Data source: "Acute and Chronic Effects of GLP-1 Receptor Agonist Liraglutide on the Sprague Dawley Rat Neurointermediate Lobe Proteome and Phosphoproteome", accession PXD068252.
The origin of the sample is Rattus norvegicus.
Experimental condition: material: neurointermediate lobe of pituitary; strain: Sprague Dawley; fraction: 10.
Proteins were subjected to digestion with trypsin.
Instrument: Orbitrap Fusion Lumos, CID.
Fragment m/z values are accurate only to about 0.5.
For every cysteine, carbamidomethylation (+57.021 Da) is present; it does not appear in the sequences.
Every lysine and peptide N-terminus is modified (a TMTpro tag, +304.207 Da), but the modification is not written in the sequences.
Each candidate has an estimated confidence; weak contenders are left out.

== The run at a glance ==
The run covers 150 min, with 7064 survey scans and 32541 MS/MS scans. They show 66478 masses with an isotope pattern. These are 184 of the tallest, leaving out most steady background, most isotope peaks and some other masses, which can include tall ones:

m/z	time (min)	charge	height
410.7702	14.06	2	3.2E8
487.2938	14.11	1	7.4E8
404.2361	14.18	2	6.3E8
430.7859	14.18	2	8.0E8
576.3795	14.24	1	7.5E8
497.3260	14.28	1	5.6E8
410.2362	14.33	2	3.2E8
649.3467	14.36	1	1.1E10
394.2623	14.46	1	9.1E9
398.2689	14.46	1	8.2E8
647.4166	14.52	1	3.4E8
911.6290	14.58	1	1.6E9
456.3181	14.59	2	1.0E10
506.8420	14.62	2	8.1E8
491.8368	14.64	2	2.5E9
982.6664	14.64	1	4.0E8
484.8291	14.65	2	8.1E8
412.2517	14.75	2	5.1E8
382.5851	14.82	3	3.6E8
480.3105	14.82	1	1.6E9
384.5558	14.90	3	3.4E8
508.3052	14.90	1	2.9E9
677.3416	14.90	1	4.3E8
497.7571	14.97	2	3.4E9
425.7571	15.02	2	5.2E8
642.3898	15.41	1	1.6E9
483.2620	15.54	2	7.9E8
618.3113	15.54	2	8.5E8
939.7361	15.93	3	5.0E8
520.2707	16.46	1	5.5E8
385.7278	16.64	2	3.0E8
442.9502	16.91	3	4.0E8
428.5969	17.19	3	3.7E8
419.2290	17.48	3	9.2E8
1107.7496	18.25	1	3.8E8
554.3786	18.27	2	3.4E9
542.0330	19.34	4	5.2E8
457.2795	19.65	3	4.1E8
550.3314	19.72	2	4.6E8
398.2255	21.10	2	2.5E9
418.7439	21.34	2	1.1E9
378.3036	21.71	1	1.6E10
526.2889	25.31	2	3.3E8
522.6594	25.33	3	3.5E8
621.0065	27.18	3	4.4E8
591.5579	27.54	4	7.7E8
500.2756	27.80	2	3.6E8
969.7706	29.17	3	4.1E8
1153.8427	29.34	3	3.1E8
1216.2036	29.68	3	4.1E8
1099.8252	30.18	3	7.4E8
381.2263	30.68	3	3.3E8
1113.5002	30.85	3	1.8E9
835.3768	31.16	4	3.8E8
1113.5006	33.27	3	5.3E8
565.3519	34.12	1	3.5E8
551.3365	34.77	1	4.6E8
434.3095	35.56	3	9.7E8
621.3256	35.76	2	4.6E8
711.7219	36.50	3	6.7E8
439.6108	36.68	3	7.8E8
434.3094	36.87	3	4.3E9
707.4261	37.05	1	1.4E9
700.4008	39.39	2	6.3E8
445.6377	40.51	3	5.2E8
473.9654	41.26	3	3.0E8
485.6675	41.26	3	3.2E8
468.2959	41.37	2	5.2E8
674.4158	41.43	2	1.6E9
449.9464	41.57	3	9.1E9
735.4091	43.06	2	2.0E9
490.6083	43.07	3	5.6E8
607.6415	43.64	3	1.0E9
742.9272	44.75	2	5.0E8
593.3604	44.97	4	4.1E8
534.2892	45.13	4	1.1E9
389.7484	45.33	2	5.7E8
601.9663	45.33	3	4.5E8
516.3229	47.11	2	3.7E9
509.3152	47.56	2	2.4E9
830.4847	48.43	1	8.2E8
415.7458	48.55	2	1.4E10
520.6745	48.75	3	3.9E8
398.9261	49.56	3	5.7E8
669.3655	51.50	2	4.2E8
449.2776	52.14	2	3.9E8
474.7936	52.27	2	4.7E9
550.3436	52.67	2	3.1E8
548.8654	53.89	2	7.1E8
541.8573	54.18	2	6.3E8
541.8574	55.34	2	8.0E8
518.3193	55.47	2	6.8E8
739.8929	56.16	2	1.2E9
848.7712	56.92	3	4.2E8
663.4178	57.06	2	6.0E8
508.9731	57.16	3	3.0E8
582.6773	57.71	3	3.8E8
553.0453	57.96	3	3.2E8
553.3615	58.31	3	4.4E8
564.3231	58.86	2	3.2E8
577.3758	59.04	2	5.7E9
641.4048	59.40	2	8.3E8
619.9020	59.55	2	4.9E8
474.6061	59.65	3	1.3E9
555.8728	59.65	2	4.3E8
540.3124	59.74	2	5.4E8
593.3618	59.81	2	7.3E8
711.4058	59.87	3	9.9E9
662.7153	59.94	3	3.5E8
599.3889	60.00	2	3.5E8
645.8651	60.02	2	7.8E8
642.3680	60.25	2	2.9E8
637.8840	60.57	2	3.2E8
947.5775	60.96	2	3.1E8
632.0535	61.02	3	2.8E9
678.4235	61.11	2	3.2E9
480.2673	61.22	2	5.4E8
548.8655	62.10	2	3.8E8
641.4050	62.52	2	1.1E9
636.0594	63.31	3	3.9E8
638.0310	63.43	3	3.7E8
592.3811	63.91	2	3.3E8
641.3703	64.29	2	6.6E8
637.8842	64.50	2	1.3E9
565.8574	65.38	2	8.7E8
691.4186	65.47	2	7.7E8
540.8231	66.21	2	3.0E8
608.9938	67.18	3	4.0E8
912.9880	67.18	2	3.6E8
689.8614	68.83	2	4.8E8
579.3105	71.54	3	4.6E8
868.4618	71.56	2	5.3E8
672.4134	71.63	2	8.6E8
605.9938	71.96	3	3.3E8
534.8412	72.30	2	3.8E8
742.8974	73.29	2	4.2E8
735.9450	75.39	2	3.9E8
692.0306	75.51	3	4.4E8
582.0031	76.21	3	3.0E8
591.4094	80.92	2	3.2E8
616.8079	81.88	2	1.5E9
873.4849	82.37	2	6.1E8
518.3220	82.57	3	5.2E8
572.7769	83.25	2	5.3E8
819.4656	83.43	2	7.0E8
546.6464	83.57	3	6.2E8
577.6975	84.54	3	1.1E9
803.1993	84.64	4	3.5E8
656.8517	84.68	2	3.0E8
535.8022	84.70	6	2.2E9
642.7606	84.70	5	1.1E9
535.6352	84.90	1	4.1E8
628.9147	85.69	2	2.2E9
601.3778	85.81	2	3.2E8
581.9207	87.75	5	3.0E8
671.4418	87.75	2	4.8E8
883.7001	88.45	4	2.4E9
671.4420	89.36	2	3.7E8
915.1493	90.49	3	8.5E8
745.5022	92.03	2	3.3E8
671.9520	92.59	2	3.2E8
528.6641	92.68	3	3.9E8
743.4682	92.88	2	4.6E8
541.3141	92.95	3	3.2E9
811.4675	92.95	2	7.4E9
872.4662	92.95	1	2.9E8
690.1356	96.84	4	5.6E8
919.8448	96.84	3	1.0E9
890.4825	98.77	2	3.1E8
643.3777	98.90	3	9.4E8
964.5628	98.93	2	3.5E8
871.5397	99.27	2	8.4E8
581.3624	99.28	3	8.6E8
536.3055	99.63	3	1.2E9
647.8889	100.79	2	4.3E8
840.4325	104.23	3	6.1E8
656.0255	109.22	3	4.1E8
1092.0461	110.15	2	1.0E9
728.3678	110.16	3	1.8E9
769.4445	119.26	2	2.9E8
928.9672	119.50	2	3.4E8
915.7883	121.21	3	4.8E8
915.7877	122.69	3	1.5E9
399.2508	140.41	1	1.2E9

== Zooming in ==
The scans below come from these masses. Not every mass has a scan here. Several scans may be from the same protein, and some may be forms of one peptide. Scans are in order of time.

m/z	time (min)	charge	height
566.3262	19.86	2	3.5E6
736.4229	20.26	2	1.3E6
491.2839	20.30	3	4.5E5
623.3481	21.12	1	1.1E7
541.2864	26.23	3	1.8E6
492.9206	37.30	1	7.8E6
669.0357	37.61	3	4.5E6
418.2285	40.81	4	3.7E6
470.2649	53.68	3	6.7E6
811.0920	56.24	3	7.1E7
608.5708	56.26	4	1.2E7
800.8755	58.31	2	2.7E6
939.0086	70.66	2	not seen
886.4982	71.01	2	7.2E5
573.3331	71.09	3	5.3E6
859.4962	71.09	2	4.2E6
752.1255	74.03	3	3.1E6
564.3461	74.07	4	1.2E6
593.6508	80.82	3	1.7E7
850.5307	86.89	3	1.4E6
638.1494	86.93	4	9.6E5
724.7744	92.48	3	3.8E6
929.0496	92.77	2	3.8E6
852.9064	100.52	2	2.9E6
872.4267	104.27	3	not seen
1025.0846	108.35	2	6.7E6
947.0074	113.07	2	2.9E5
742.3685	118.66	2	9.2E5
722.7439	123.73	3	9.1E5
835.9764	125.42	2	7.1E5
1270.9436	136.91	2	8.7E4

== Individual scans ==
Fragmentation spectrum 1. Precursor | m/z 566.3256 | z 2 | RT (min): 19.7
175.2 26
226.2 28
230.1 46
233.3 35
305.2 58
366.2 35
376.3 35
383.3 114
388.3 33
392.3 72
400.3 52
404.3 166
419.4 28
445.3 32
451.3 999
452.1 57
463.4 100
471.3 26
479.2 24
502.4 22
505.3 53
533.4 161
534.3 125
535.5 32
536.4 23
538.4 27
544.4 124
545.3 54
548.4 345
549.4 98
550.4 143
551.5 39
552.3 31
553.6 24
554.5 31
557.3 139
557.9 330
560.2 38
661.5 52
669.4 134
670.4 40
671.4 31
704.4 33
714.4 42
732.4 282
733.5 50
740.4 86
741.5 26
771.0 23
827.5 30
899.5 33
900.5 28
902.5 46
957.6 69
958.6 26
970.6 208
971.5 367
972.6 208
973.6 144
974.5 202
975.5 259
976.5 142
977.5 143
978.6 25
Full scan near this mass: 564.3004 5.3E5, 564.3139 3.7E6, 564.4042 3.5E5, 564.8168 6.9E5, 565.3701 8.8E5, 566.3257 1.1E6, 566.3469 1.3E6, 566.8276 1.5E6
Marked peaks:
175.2 y(1)
383.3 y(3)-NH3
392.3 b(1)
400.3 y(3)
445.3 b(2)-H2O
463.4 b(2)
471.3 y(4)
557.3 parent-H2O^2+
661.5 b(4)
669.4 y(6)
670.4 y(6) isotope
704.4 a(5)
714.4 b(5)-H2O
732.4 b(5)
733.5 b(5) isotope
740.4 y(7)
741.5 y(7) isotope
957.6 b(7)
958.6 b(7) isotope
Top candidate: SAPTAPQR - good

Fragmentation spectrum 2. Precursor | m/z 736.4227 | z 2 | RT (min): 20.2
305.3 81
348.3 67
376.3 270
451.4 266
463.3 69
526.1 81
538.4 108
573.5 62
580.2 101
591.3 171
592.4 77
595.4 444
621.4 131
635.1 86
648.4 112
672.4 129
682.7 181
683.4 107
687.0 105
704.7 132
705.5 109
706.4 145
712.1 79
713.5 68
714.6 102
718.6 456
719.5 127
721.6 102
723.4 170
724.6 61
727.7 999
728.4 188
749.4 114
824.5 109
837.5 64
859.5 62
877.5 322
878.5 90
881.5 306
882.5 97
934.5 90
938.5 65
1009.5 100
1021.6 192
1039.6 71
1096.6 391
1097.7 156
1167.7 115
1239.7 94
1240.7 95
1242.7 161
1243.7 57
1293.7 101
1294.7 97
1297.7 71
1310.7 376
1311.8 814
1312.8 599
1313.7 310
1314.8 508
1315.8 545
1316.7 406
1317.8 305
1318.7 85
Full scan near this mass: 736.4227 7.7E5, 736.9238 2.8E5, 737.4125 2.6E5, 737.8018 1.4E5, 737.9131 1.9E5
Marked peaks:
348.3 a(1)
376.3 b(1)
451.4 y(1)
463.3 b(2)
538.4 y(2)
573.5 b(3)-H2O
591.3 b(3)
592.4 b(3) isotope
595.4 y(3)
648.4 b(4)
706.4 y(4)-NH3
723.4 y(4)
724.6 y(4) isotope
727.7 parent-H2O^2+
749.4 b(5)
824.5 y(5)
859.5 b(6)-H2O
877.5 b(6)
878.5 b(6) isotope
881.5 y(6)
882.5 y(6) isotope
934.5 b(7)
1009.5 y(7)
1021.6 b(8)
1096.6 y(8)
1097.7 y(8) isotope
Top candidate: ASQGTQGSK - good / TQTNQSGK - speculative

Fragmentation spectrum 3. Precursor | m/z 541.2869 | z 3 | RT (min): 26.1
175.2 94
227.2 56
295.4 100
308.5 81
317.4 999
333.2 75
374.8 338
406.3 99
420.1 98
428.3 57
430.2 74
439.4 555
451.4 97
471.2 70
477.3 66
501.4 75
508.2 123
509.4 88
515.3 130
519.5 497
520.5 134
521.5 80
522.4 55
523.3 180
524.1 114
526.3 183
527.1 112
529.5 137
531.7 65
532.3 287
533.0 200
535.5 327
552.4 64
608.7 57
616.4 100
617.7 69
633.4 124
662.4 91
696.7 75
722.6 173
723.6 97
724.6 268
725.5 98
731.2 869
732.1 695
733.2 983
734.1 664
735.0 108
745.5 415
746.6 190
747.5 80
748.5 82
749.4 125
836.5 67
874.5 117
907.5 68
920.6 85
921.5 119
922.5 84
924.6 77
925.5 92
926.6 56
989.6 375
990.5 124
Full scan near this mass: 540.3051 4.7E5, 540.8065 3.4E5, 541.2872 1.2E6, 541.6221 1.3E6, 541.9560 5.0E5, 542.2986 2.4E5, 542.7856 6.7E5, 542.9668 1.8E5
Marked peaks:
175.2 y(1)
317.4 y(5)^2+
374.8 y(6)^2+
406.3 b(1)
428.3 y(3)-NH3
430.2 y(7)-H2O^2+
439.4 y(7)^2+
501.4 b(2)-H2O
515.3 y(4)-NH3
519.5 b(2)
520.5 b(2) isotope
532.3 y(4)
535.5 parent-H2O^3+
552.4 y(9)^2+
616.4 b(3)
633.4 y(5)
724.6 b(10)^2+
745.5 b(4)
746.6 b(4) isotope
748.5 y(6)
874.5 b(5)
989.6 b(6)
990.5 b(6) isotope
Top candidate: TLPEEDTSNRR - firm

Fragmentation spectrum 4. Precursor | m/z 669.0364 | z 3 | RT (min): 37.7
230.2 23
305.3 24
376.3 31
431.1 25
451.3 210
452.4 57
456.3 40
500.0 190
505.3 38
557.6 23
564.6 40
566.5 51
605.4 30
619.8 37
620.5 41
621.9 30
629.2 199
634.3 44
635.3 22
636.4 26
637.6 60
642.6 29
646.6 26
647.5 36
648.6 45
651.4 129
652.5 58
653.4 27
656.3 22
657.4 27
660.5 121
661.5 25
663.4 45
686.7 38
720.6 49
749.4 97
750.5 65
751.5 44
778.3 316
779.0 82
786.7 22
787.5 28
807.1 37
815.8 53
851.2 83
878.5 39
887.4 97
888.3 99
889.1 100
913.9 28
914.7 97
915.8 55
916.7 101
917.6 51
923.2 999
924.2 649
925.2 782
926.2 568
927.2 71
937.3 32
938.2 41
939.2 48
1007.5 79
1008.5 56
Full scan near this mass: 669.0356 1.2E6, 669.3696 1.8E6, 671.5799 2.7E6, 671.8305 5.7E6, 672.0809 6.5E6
Marked peaks:
376.3 b(1)
451.3 y(1)
452.4 y(1) isotope
500.0 y(3)^2+
505.3 b(2)
566.5 y(2)
629.2 y(5)^2+
634.3 b(3)
635.3 b(3) isotope
749.4 b(4)
778.3 b(8)^2+
878.5 b(5)
1007.5 b(6)
1008.5 b(6) isotope
Top candidate: AEEDEEKDK - fair / AEEEEDKDK - speculative

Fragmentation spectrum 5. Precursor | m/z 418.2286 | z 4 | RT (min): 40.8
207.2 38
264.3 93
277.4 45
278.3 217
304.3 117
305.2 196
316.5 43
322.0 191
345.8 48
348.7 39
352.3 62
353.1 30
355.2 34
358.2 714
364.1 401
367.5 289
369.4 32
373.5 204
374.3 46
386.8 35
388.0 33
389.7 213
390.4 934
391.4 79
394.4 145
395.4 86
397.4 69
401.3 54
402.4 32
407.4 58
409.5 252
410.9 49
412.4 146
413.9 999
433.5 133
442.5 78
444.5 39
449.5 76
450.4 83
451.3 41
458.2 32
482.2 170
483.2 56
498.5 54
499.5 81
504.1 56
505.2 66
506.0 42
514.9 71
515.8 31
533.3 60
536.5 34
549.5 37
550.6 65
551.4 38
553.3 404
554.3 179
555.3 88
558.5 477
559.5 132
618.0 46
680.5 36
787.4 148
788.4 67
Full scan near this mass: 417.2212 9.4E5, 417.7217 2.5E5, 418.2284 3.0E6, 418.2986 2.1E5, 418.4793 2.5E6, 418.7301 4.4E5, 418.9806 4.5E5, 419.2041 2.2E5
Marked peaks:
278.3 b(2)^2+
304.3 y(2)-H2O
322.0 b(3)^2+
345.8 y(5)^2+
373.5 b(7)^3+
390.4 a(1)
394.4 y(6)^2+
413.9 parent-H2O^4+
433.5 b(5)-H2O^2+
458.2 y(7)^2+
482.2 y(3)
483.2 y(3) isotope
499.5 b(10)^3+
514.9 y(8)^2+
553.3 y(4)
554.3 y(4) isotope
558.5 y(9)^2+
787.4 y(6)
788.4 y(6) isotope
Top candidate: LHSLQPHACFR - firm

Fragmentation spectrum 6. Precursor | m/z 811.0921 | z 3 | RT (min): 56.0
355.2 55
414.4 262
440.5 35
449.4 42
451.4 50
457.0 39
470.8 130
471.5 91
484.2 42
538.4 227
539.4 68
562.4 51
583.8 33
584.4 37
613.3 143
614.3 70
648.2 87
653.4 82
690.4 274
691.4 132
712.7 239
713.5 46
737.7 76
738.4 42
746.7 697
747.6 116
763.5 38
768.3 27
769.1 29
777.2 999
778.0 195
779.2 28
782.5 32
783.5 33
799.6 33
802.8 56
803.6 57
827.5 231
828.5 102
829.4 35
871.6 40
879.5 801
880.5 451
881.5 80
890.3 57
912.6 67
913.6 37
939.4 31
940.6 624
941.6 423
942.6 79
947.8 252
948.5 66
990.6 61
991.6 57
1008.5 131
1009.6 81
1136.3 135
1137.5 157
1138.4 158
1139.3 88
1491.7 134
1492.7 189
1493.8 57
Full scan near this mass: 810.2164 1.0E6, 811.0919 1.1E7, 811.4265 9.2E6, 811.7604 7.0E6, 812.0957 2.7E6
Marked peaks:
414.4 b(5)^2+
449.4 b(2)
451.4 y(1)
470.8 b(6)^2+
538.4 y(2)
539.4 y(2) isotope
562.4 b(3)
583.8 b(8)^2+
648.2 b(9)^2+
653.4 y(3)
690.4 b(4)
691.4 b(4) isotope
712.7 b(10)^2+
746.7 y(10)^2+
777.2 b(11)^2+
782.5 y(4)
827.5 b(5)
828.5 b(5) isotope
871.6 y(12)^2+
879.5 y(5)
880.5 y(5) isotope
912.6 a(6)
940.6 b(6)
941.6 b(6) isotope
947.8 b(14)^2+
990.6 y(6)-H2O
1008.5 y(6)
1009.6 y(6) isotope
1137.5 y(7)
1491.7 y(10)
Top candidate: GSIQHLPEQEEPEDSK - firm

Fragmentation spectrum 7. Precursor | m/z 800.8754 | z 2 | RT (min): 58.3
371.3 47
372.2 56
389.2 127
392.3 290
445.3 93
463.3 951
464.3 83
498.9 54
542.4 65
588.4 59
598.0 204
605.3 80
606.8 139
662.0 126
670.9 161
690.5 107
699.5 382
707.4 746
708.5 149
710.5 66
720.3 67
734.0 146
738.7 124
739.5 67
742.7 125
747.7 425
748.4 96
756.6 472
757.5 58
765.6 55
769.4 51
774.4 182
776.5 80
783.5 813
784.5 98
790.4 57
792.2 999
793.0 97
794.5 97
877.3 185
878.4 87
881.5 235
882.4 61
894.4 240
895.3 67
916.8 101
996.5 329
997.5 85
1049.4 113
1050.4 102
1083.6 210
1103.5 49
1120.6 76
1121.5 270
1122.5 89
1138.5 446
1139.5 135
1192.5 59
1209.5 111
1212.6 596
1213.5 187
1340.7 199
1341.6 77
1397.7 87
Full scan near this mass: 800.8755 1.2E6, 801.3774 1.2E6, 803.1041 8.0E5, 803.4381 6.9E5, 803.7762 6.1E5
Marked peaks:
371.3 y(4)-H2O
372.2 y(4)-NH3
389.2 y(4)
392.3 b(1)
445.3 b(2)-H2O
463.3 b(2)
464.3 b(2) isotope
542.4 b(3)-H2O
605.3 y(6)
707.4 b(4)
708.5 b(4) isotope
720.3 y(7)
776.5 b(5)-H2O
790.4 y(8)-NH3
792.2 parent-H2O^2+
794.5 b(5)
877.3 y(9)-NH3
878.4 y(9)-NH3 isotope
881.5 b(6)
882.4 b(6) isotope
894.4 y(9)
895.3 y(9) isotope
996.5 b(7)
997.5 b(7) isotope
1083.6 b(8)
1120.6 y(11)-H2O
1121.5 y(11)-NH3
1122.5 y(11)-NH3 isotope
1138.5 y(11)
1139.5 y(11) isotope
1192.5 y(12)-NH3
1209.5 y(12)
1212.6 b(9)
1213.5 b(9) isotope
1340.7 b(10)
1341.6 b(10) isotope
1397.7 b(11)
Top candidate: SAPFSSDSEQGNA - firm

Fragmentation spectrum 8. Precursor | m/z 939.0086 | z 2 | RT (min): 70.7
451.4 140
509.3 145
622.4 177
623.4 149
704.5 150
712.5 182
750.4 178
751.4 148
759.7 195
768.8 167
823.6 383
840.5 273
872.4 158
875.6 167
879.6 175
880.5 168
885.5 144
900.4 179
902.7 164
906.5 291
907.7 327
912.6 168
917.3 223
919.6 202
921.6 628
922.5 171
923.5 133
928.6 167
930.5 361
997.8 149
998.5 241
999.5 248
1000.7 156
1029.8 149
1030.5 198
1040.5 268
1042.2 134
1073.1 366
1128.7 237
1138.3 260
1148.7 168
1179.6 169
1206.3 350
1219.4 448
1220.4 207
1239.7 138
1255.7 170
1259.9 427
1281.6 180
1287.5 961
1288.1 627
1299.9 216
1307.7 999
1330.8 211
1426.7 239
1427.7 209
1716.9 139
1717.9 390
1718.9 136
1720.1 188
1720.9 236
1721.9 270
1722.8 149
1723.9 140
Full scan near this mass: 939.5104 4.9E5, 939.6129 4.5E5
Marked peaks:
451.4 y(1)
509.3 b(2)
622.4 b(3)
712.5 y(3)
750.4 b(4)
840.5 y(4)
879.6 b(5)
930.5 parent-H2O^2+
998.5 y(6)
1148.7 b(8)-NH3
1255.7 y(8)
1307.7 b(9)-H2O
1426.7 b(10)
1427.7 b(10) isotope
Top candidate: FGIQEGTQCTK - firm

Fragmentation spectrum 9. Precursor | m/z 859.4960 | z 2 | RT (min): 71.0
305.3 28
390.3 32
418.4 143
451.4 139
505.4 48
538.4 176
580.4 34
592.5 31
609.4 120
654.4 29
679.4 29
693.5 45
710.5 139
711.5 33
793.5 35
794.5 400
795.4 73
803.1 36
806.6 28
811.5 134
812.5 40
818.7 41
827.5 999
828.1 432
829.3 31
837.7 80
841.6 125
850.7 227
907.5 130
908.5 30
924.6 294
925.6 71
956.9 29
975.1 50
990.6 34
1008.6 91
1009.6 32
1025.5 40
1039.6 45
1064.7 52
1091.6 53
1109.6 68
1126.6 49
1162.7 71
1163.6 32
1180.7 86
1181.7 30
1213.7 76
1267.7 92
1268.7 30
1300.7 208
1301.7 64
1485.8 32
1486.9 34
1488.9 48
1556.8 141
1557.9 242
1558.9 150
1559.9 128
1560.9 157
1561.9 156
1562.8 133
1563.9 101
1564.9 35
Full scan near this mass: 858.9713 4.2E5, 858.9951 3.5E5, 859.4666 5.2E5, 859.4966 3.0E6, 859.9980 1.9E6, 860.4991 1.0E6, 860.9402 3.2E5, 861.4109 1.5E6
Marked peaks:
390.3 a(1)
418.4 b(1)
451.4 y(1)
505.4 b(2)
538.4 y(2)
609.4 y(3)
679.4 b(4)
693.5 y(4)-NH3
710.5 y(4)
711.5 y(4) isotope
793.5 y(5)-H2O
794.5 b(5)
795.4 b(5) isotope
811.5 y(5)
812.5 y(5) isotope
850.7 parent-H2O^2+
907.5 b(6)
908.5 b(6) isotope
924.6 y(6)
925.6 y(6) isotope
990.6 b(7)-H2O
1008.6 b(7)
1009.6 b(7) isotope
1039.6 y(7)
1091.6 b(8)-H2O
1126.6 y(8)
1162.7 b(9)-H2O
1163.6 b(9)-H2O isotope
1180.7 b(9)
1181.7 b(9) isotope
1213.7 y(9)
1267.7 b(10)
1268.7 b(10) isotope
1300.7 y(10)
1301.7 y(10) isotope
Top candidate: LSSSDLTTASK - firm

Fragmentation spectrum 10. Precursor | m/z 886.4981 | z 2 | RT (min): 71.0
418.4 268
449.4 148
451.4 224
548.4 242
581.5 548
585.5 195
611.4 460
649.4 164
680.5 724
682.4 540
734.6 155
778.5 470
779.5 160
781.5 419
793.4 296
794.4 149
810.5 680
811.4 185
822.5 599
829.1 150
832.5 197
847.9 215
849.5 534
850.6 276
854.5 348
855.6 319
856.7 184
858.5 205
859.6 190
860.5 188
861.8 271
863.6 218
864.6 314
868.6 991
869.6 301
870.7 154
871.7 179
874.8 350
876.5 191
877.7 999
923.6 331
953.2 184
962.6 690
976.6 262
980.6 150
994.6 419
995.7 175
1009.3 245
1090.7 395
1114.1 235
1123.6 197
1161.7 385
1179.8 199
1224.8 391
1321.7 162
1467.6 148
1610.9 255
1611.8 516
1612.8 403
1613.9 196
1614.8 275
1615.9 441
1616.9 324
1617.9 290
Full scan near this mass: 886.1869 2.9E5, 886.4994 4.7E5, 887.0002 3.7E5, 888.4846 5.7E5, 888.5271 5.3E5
Marked peaks:
449.4 b(2)
451.4 y(1)
548.4 b(3)
611.4 y(2)
649.4 b(4)
682.4 y(3)
778.5 b(5)
779.5 b(5) isotope
793.4 y(4)-NH3
794.4 y(4)-NH3 isotope
810.5 y(4)
811.4 y(4) isotope
849.5 b(6)
850.6 b(6) isotope
877.7 parent-H2O^2+
923.6 y(5)
962.6 b(7)
994.6 y(6)
995.7 y(6) isotope
1090.7 b(8)
1123.6 y(7)
1161.7 b(9)
1224.8 y(8)
1321.7 b(10)
Top candidate: GSVTEAIQACK - firm

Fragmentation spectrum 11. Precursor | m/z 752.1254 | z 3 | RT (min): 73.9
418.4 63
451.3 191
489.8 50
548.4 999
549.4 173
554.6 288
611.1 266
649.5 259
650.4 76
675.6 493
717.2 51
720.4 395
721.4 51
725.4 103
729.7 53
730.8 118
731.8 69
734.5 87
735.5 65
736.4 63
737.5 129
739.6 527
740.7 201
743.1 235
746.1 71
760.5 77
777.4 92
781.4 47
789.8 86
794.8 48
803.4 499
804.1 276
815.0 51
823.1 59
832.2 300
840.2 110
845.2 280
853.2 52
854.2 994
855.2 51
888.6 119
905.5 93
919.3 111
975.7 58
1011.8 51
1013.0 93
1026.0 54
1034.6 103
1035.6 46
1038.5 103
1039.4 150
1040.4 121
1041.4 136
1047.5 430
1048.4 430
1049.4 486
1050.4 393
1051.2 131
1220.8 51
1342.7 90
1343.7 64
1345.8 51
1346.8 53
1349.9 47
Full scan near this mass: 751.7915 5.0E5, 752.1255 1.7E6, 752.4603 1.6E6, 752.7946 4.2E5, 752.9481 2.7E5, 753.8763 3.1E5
Marked peaks:
418.4 b(1)
451.3 y(1)
489.8 b(3)^2+
548.4 y(2)
549.4 y(2) isotope
554.6 b(4)^2+
611.1 b(5)^2+
649.5 y(3)
650.4 y(3) isotope
675.6 b(6)^2+
730.8 b(7)-H2O^2+ or b(7)-NH3^2+
739.6 b(7)^2+
760.5 y(4)-NH3
777.4 y(4)
803.4 b(8)^2+
845.2 b(9)-H2O^2+
854.2 b(9)^2+
905.5 y(5)
919.3 y(10)^2+
1034.6 y(6)
1035.6 y(6) isotope
1220.8 b(5)
1349.9 b(6)
Top candidate: LKQEIEQQTPK - firm

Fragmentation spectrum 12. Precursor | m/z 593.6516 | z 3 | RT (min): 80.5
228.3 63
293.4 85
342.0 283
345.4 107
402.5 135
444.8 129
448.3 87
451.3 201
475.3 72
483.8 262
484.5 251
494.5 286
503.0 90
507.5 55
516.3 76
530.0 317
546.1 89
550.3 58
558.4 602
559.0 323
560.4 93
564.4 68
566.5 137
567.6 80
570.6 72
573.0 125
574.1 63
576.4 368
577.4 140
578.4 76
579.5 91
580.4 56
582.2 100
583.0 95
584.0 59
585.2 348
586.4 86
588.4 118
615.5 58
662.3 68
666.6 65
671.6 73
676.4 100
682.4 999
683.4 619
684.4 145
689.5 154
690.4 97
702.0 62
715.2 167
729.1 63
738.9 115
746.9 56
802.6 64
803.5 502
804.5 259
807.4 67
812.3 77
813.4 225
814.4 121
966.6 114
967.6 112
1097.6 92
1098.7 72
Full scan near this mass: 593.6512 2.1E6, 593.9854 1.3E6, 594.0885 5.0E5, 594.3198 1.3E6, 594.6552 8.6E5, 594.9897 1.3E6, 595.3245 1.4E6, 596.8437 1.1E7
Marked peaks:
293.4 y(4)^2+
342.0 y(5)^2+
345.4 b(4)^2+
448.3 y(3)
483.8 b(6)^2+
546.1 y(8)^2+
558.4 b(3)-H2O
576.4 b(3)
577.4 b(3) isotope
585.2 y(4)
666.6 b(9)^2+
682.4 y(5)
689.5 b(4)
803.5 b(5)
804.5 b(5) isotope
813.4 y(6)
814.4 y(6) isotope
966.6 b(6)
1097.6 b(7)
1098.7 b(7) isotope
Top candidate: ATVLNYMPHCIR - firm

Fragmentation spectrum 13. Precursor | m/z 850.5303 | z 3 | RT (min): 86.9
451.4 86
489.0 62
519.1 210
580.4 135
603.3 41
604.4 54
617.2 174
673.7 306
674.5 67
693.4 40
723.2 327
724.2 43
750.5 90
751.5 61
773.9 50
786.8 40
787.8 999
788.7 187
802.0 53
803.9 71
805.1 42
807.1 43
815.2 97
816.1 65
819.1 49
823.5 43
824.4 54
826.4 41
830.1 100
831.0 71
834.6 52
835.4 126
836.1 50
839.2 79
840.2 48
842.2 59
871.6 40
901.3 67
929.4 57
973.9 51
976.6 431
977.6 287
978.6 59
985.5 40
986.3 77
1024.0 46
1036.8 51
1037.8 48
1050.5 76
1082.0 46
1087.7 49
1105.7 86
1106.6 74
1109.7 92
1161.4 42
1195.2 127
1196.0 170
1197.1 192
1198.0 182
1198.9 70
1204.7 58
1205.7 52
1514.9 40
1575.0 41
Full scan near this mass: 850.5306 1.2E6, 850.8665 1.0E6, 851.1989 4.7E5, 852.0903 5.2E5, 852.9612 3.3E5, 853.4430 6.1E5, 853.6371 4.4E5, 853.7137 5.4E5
Marked peaks:
451.4 y(1)
519.1 b(4)^2+
580.4 y(2)
604.4 b(3)
617.2 b(6)^2+
673.7 b(7)^2+
693.4 y(3)
723.2 b(8)^2+
750.5 y(4)
787.8 b(9)^2+
836.1 b(10)^2+
976.6 y(6)
977.6 y(6) isotope
1036.8 b(4)
1087.7 y(7)-H2O
1105.7 y(7)
1106.6 y(7) isotope
1204.7 y(8)
1205.7 y(8) isotope
Top candidate: TVVKPVIVEPEGIEK - firm

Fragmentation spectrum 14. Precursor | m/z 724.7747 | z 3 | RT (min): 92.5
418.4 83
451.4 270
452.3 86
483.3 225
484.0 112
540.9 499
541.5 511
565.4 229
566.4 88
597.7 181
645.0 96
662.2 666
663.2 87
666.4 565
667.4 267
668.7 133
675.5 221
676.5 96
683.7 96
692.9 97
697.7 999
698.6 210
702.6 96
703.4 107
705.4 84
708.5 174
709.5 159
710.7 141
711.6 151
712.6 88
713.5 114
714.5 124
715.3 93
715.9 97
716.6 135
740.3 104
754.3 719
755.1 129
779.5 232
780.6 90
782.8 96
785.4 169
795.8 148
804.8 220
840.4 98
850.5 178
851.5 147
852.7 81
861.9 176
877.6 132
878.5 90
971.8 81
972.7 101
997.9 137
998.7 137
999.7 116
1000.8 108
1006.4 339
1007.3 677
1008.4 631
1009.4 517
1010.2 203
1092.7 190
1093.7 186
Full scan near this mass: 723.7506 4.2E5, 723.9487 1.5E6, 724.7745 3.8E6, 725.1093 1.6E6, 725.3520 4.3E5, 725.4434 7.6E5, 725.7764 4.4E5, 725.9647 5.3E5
Marked peaks:
418.4 b(1)
451.4 y(1)
452.3 y(1) isotope
483.3 b(3)^2+
540.9 b(4)^2+
565.4 y(2)
566.4 y(2) isotope
662.2 b(6)^2+ or y(9)^2+
666.4 y(3)
667.4 y(3) isotope
697.7 b(7)^2+
754.3 b(8)^2+
779.5 y(4)
780.6 y(4) isotope
850.5 y(5) or b(2)
1092.7 y(7)
Top candidate: LKDDLEAITNK - firm

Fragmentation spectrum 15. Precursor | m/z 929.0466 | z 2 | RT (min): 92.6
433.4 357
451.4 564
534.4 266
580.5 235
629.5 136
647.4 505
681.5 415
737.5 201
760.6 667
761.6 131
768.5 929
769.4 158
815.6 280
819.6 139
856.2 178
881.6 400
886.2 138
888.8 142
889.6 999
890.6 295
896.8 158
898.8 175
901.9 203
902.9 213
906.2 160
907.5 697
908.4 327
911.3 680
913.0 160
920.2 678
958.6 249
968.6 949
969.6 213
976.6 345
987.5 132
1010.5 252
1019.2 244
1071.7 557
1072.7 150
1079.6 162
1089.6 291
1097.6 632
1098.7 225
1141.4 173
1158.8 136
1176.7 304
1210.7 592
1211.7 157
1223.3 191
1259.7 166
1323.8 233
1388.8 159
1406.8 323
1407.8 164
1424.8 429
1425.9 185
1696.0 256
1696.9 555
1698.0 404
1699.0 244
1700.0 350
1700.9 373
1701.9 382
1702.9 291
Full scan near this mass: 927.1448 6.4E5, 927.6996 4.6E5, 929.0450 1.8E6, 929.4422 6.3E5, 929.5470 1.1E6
Marked peaks:
433.4 b(1) or y(1)-H2O
451.4 y(1)
534.4 b(2)
580.5 y(2)
629.5 b(3)-H2O
647.4 b(3)
681.5 y(3)
760.6 b(4)
761.6 b(4) isotope
768.5 y(4)
769.4 y(4) isotope
881.6 y(5)
889.6 b(5)
890.6 b(5) isotope
920.2 parent-H2O^2+
958.6 b(6)-H2O
968.6 y(6)
969.6 y(6) isotope
976.6 b(6)
1071.7 b(7)-H2O
1079.6 y(7)-H2O
1089.6 b(7)
1097.6 y(7)
1098.7 y(7) isotope
1158.8 b(8)-H2O
1176.7 b(8)
1210.7 y(8)
1211.7 y(8) isotope
1259.7 b(9)-H2O
1323.8 y(9)
1388.8 b(10)-H2O
1406.8 b(10)
1424.8 y(10)
1425.9 y(10) isotope
Top candidate: QTLLESLSTEK - firm

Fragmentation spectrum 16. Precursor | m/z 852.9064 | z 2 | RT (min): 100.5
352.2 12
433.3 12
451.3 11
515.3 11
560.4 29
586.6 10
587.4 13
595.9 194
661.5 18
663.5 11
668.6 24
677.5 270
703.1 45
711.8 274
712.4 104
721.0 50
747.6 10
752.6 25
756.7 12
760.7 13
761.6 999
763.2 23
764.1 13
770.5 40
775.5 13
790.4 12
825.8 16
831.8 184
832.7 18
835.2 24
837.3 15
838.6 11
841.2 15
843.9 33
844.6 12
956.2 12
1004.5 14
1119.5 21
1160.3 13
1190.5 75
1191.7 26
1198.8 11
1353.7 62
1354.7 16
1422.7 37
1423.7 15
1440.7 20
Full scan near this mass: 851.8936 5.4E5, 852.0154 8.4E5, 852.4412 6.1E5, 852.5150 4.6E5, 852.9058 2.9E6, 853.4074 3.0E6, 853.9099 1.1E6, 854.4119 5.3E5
Marked peaks:
352.2 y(3)
843.9 parent-H2O^2+
1004.5 b(6)
1119.5 b(7)
1190.5 b(8)
1353.7 b(9)
1354.7 b(9) isotope
1422.7 b(10)-H2O
1440.7 b(10)
Top candidate: QDLNDNDAYSVF - good

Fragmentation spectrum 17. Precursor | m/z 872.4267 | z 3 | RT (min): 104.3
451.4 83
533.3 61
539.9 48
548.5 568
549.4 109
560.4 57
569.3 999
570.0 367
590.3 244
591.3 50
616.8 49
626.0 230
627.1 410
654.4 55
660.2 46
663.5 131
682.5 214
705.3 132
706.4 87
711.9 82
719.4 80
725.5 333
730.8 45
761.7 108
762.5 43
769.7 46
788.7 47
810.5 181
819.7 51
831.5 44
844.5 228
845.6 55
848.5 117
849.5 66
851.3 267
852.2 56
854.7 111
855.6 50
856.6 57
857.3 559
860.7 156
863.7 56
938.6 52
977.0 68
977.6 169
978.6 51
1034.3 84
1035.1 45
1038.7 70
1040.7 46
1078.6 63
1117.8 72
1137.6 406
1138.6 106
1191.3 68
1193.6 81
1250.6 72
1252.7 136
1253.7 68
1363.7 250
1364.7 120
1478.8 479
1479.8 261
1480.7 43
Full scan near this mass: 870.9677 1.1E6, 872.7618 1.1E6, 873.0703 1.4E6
Marked peaks:
451.4 y(1)
533.3 b(2)
548.5 y(2)
549.4 y(2) isotope
569.3 y(7)^2+
616.8 b(8)-H2O^2+
626.0 b(8)^2+
627.1 y(8)^2+
663.5 y(3)
682.5 b(9)^2+
711.9 y(10)^2+
719.4 b(3)
769.7 y(11)^2+
810.5 y(4)
848.5 b(4)
849.5 b(4) isotope
977.0 b(14)^2+
977.6 b(5)
978.6 b(5) isotope
1034.3 b(15)^2+
1040.7 y(6)
1078.6 b(6)
1137.6 y(7)
1138.6 y(7) isotope
1193.6 b(7)
1250.6 b(8)
1252.7 y(8)
1253.7 y(8) isotope
1363.7 b(9)
1364.7 b(9) isotope
1478.8 b(10)
1479.8 b(10) isotope
Top candidate: EVWEETDGLDPN(deam)DFDPK - good

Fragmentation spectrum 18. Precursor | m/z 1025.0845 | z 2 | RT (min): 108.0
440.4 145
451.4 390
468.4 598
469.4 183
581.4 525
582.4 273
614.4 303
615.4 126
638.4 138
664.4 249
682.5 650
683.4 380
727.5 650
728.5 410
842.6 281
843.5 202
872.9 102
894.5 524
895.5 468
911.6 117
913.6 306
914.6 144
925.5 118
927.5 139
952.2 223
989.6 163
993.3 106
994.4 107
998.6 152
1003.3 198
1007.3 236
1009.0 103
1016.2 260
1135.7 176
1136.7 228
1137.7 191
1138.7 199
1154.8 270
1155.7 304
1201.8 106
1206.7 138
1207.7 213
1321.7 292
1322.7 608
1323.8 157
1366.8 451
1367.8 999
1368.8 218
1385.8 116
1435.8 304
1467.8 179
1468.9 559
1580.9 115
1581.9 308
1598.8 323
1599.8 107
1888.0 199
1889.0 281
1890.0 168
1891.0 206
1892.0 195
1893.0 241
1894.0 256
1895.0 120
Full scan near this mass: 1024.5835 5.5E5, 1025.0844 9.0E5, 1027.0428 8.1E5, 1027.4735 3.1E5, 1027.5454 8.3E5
Marked peaks:
440.4 a(1)
451.4 y(1)
468.4 b(1)
469.4 b(1) isotope
581.4 b(2)
614.4 y(2)
615.4 y(2) isotope
664.4 b(3)-H2O
682.5 b(3)
683.4 b(3) isotope
727.5 y(3)
842.6 y(4)
894.5 b(5)
913.6 y(5)
914.6 y(5) isotope
1135.7 b(7)
1136.7 y(7)-H2O
1154.8 y(7)
1206.7 b(8)
1321.7 b(9)
1366.8 y(9)
1467.8 y(10)
1580.9 y(11) or b(11)-NH3
Top candidate: YITPDQLADLYK with an M+1 precursor - good

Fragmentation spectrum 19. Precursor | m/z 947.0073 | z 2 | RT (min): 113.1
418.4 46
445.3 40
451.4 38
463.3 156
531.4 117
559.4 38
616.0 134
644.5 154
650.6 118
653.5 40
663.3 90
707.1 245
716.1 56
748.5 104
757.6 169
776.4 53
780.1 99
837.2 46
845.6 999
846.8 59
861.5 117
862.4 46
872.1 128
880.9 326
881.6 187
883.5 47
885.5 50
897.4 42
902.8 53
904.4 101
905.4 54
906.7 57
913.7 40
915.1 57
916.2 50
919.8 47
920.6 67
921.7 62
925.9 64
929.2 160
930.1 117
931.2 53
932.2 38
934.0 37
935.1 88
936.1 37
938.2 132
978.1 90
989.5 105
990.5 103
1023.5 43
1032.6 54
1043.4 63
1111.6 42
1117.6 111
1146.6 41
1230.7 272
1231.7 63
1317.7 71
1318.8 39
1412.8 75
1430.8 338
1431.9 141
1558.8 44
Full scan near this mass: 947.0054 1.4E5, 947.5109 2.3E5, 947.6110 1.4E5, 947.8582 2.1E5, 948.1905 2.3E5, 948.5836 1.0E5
Marked peaks:
445.3 y(4)-H2O
463.3 y(4)
663.3 y(6)
748.5 b(4)
776.4 y(7)
861.5 b(5)
862.4 b(5) isotope
904.4 y(8)
905.4 y(8) isotope
938.2 parent-H2O^2+
989.5 b(6)
1032.6 y(9)
1117.6 b(7)
1230.7 b(8)
1231.7 b(8) isotope
1317.7 b(9)
1318.8 b(9) isotope
1412.8 b(10)-H2O
1430.8 b(10)
1431.9 b(10) isotope
1558.8 b(11)
Top candidate: QTDVLQQLSIQMAN - firm

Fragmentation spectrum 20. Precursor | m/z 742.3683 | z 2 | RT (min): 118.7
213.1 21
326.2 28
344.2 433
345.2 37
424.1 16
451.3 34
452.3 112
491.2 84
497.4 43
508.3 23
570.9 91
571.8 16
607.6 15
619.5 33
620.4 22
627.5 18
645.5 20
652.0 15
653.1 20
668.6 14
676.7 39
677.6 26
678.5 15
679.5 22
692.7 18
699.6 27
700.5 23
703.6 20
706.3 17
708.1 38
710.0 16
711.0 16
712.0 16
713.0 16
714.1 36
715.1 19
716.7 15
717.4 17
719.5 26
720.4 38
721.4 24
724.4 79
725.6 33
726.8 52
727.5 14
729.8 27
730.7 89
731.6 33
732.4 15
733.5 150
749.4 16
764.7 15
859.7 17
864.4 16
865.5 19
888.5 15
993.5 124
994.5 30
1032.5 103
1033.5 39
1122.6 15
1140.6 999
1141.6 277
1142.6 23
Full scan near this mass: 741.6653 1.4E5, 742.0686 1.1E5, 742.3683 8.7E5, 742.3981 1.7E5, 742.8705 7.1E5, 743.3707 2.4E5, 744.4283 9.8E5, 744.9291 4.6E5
Marked peaks:
326.2 y(3)-H2O
344.2 y(3)
452.3 b(1)
491.2 y(4)
733.5 parent-H2O^2+
993.5 b(6)
994.5 b(6) isotope
1032.5 y(9)
1033.5 y(9) isotope
1140.6 b(7)
1141.6 b(7) isotope
Top candidate: FPAEDEFPDL - firm

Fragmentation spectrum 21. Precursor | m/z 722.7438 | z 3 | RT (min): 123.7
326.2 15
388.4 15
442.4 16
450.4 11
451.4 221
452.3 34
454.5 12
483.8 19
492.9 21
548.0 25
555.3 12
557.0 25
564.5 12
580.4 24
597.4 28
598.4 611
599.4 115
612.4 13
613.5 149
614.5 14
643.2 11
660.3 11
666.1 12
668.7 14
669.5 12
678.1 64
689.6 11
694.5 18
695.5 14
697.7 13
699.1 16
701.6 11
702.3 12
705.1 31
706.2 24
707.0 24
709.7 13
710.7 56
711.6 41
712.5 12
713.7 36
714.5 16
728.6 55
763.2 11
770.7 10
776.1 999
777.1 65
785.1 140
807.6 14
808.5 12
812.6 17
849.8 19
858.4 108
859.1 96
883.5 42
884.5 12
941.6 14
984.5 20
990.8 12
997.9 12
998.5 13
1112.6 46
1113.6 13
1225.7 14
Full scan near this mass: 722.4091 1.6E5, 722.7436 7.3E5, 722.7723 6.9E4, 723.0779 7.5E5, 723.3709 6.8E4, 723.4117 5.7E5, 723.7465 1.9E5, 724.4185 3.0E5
Marked peaks:
451.4 y(1)
492.9 b(6)^2+
548.0 b(7)-H2O^2+
557.0 b(7)^2+
580.4 y(2)-H2O
598.4 y(2)
599.4 y(2) isotope
613.5 b(8)^2+
678.1 b(9)^2+
728.6 b(10)^2+
776.1 b(11)-H2O^2+
785.1 b(11)^2+
858.4 b(12)^2+ or y(12)^2+
883.5 b(5)
884.5 b(5) isotope
984.5 b(6)
1112.6 b(7)
1113.6 b(7) isotope
Top candidate: FCTGLTQIETLFK - firm

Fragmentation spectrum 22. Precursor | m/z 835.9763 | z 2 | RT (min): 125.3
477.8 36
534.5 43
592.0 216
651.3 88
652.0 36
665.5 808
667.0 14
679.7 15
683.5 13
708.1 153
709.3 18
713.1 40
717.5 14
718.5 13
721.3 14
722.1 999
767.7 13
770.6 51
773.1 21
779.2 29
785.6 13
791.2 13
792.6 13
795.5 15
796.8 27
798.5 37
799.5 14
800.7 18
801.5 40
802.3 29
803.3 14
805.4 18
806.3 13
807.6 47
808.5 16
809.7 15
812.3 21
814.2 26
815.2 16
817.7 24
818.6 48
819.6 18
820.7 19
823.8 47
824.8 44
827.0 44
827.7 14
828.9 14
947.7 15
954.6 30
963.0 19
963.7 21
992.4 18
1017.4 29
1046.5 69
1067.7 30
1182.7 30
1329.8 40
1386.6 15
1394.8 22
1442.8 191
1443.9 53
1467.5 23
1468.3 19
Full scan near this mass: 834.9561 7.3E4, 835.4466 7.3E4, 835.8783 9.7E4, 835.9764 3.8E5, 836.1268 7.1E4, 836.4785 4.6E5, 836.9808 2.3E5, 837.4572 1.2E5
Marked peaks:
477.8 b(6)^2+
592.0 b(8)^2+
665.5 b(9)^2+ or b(3)-H2O
722.1 b(10)^2+
827.0 parent-H2O^2+
954.6 b(6)
1067.7 b(7)
1182.7 b(8)
1329.8 b(9)
1442.8 b(10)
1443.9 b(10) isotope
Top candidate: QHLDGVLDFLPL - firm

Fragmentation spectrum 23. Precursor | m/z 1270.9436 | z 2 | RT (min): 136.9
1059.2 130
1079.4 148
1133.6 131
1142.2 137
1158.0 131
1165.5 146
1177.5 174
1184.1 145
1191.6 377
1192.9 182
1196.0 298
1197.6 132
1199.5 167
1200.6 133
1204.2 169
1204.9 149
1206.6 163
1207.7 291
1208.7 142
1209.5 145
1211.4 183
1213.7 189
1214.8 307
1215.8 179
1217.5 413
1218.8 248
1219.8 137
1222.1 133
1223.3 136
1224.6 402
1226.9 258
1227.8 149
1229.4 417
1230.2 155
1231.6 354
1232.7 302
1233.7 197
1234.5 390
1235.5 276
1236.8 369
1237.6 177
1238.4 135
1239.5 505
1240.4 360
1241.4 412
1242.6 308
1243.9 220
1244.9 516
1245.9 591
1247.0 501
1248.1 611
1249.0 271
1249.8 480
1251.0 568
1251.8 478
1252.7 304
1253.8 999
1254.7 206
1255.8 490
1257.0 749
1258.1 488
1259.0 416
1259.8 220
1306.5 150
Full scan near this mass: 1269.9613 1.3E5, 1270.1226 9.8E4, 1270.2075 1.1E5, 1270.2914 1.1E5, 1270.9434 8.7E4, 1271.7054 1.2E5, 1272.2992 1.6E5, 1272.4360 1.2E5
Marked peaks: none
Top candidate: none found

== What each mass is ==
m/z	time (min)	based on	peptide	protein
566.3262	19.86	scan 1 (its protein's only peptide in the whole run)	SAPTAPQR	Bloc1s4 (rests on one peptide)
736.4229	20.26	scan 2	ASQGTQGSK	-
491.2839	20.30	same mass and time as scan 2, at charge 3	ASQGTQGSK	-
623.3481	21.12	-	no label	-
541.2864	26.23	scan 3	TLPEEDTSNRR	Fbxo6
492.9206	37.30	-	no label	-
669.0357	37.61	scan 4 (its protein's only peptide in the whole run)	AEEDEEKDK (uncertain)	Zscan21, if the peptide is right (rests on one peptide)
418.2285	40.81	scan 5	LHSLQPHACFR	Dync1h1
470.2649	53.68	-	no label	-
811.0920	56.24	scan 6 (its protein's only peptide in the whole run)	GSIQHLPEQEEPEDSK	Fetub (rests on one peptide)
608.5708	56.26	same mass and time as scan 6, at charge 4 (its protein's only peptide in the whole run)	GSIQHLPEQEEPEDSK	Fetub (rests on one peptide)
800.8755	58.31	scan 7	SAPFSSDSEQGNA	A1m
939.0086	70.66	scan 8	FGIQEGTQCTK	Colec12
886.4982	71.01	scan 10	GSVTEAIQACK	Eno2
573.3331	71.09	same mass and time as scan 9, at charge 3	LSSSDLTTASK	A1m
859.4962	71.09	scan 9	LSSSDLTTASK	A1m
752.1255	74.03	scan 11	LKQEIEQQTPK	Dst
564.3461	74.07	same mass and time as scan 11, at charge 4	LKQEIEQQTPK	Dst
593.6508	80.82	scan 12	ATVLNYMPHCIR	A1m
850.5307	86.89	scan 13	TVVKPVIVEPEGIEK	A1m
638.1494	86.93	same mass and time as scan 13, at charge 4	TVVKPVIVEPEGIEK	A1m
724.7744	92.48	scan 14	LKDDLEAITNK	Dst
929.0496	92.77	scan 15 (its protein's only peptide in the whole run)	QTLLESLSTEK	Golga5 (rests on one peptide)
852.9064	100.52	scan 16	QDLNDNDAYSVF	A1m
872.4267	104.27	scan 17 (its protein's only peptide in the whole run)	EVWEETDGLDPN(deam)DFDPK	Nucb2 (rests on one peptide)
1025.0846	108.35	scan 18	YITPDQLADLYK with an M+1 precursor	Eno1
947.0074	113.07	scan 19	QTDVLQQLSIQMAN	Dync1h1
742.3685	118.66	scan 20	FPAEDEFPDL	Ckb
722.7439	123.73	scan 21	FCTGLTQIETLFK	Ckb
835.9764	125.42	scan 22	QHLDGVLDFLPL	Complement C2 (A0A8J8YKQ8)
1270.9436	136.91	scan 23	no label	-

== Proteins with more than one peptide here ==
- Scans 5 and 19: 2 peptides of Cytoplasmic dynein 1 heavy chain 1 (Dync1h1, P38650). These scans cover residues 1848-1861 and 4111-4121 of its 4644 residues.
- Scans 7, 9, 12, 13 and 16: 5 peptides of Alpha-1-macroglobulin (A1m, Q63041). These scans cover residues 659-670, 826-837, 912-926, 1246-1256 and 1488-1500 of its 1500 residues.
- Scans 11 and 14: 2 peptides of Dystonin (Dst, A0A8I5ZQD4). These scans cover residues 1296-1306 and 4875-4885 of its 7701 residues.
- Scans 20 and 21: 2 peptides of Creatine kinase B-type (Ckb, P07335). These scans cover residues 14-23 and 253-265 of its 381 residues.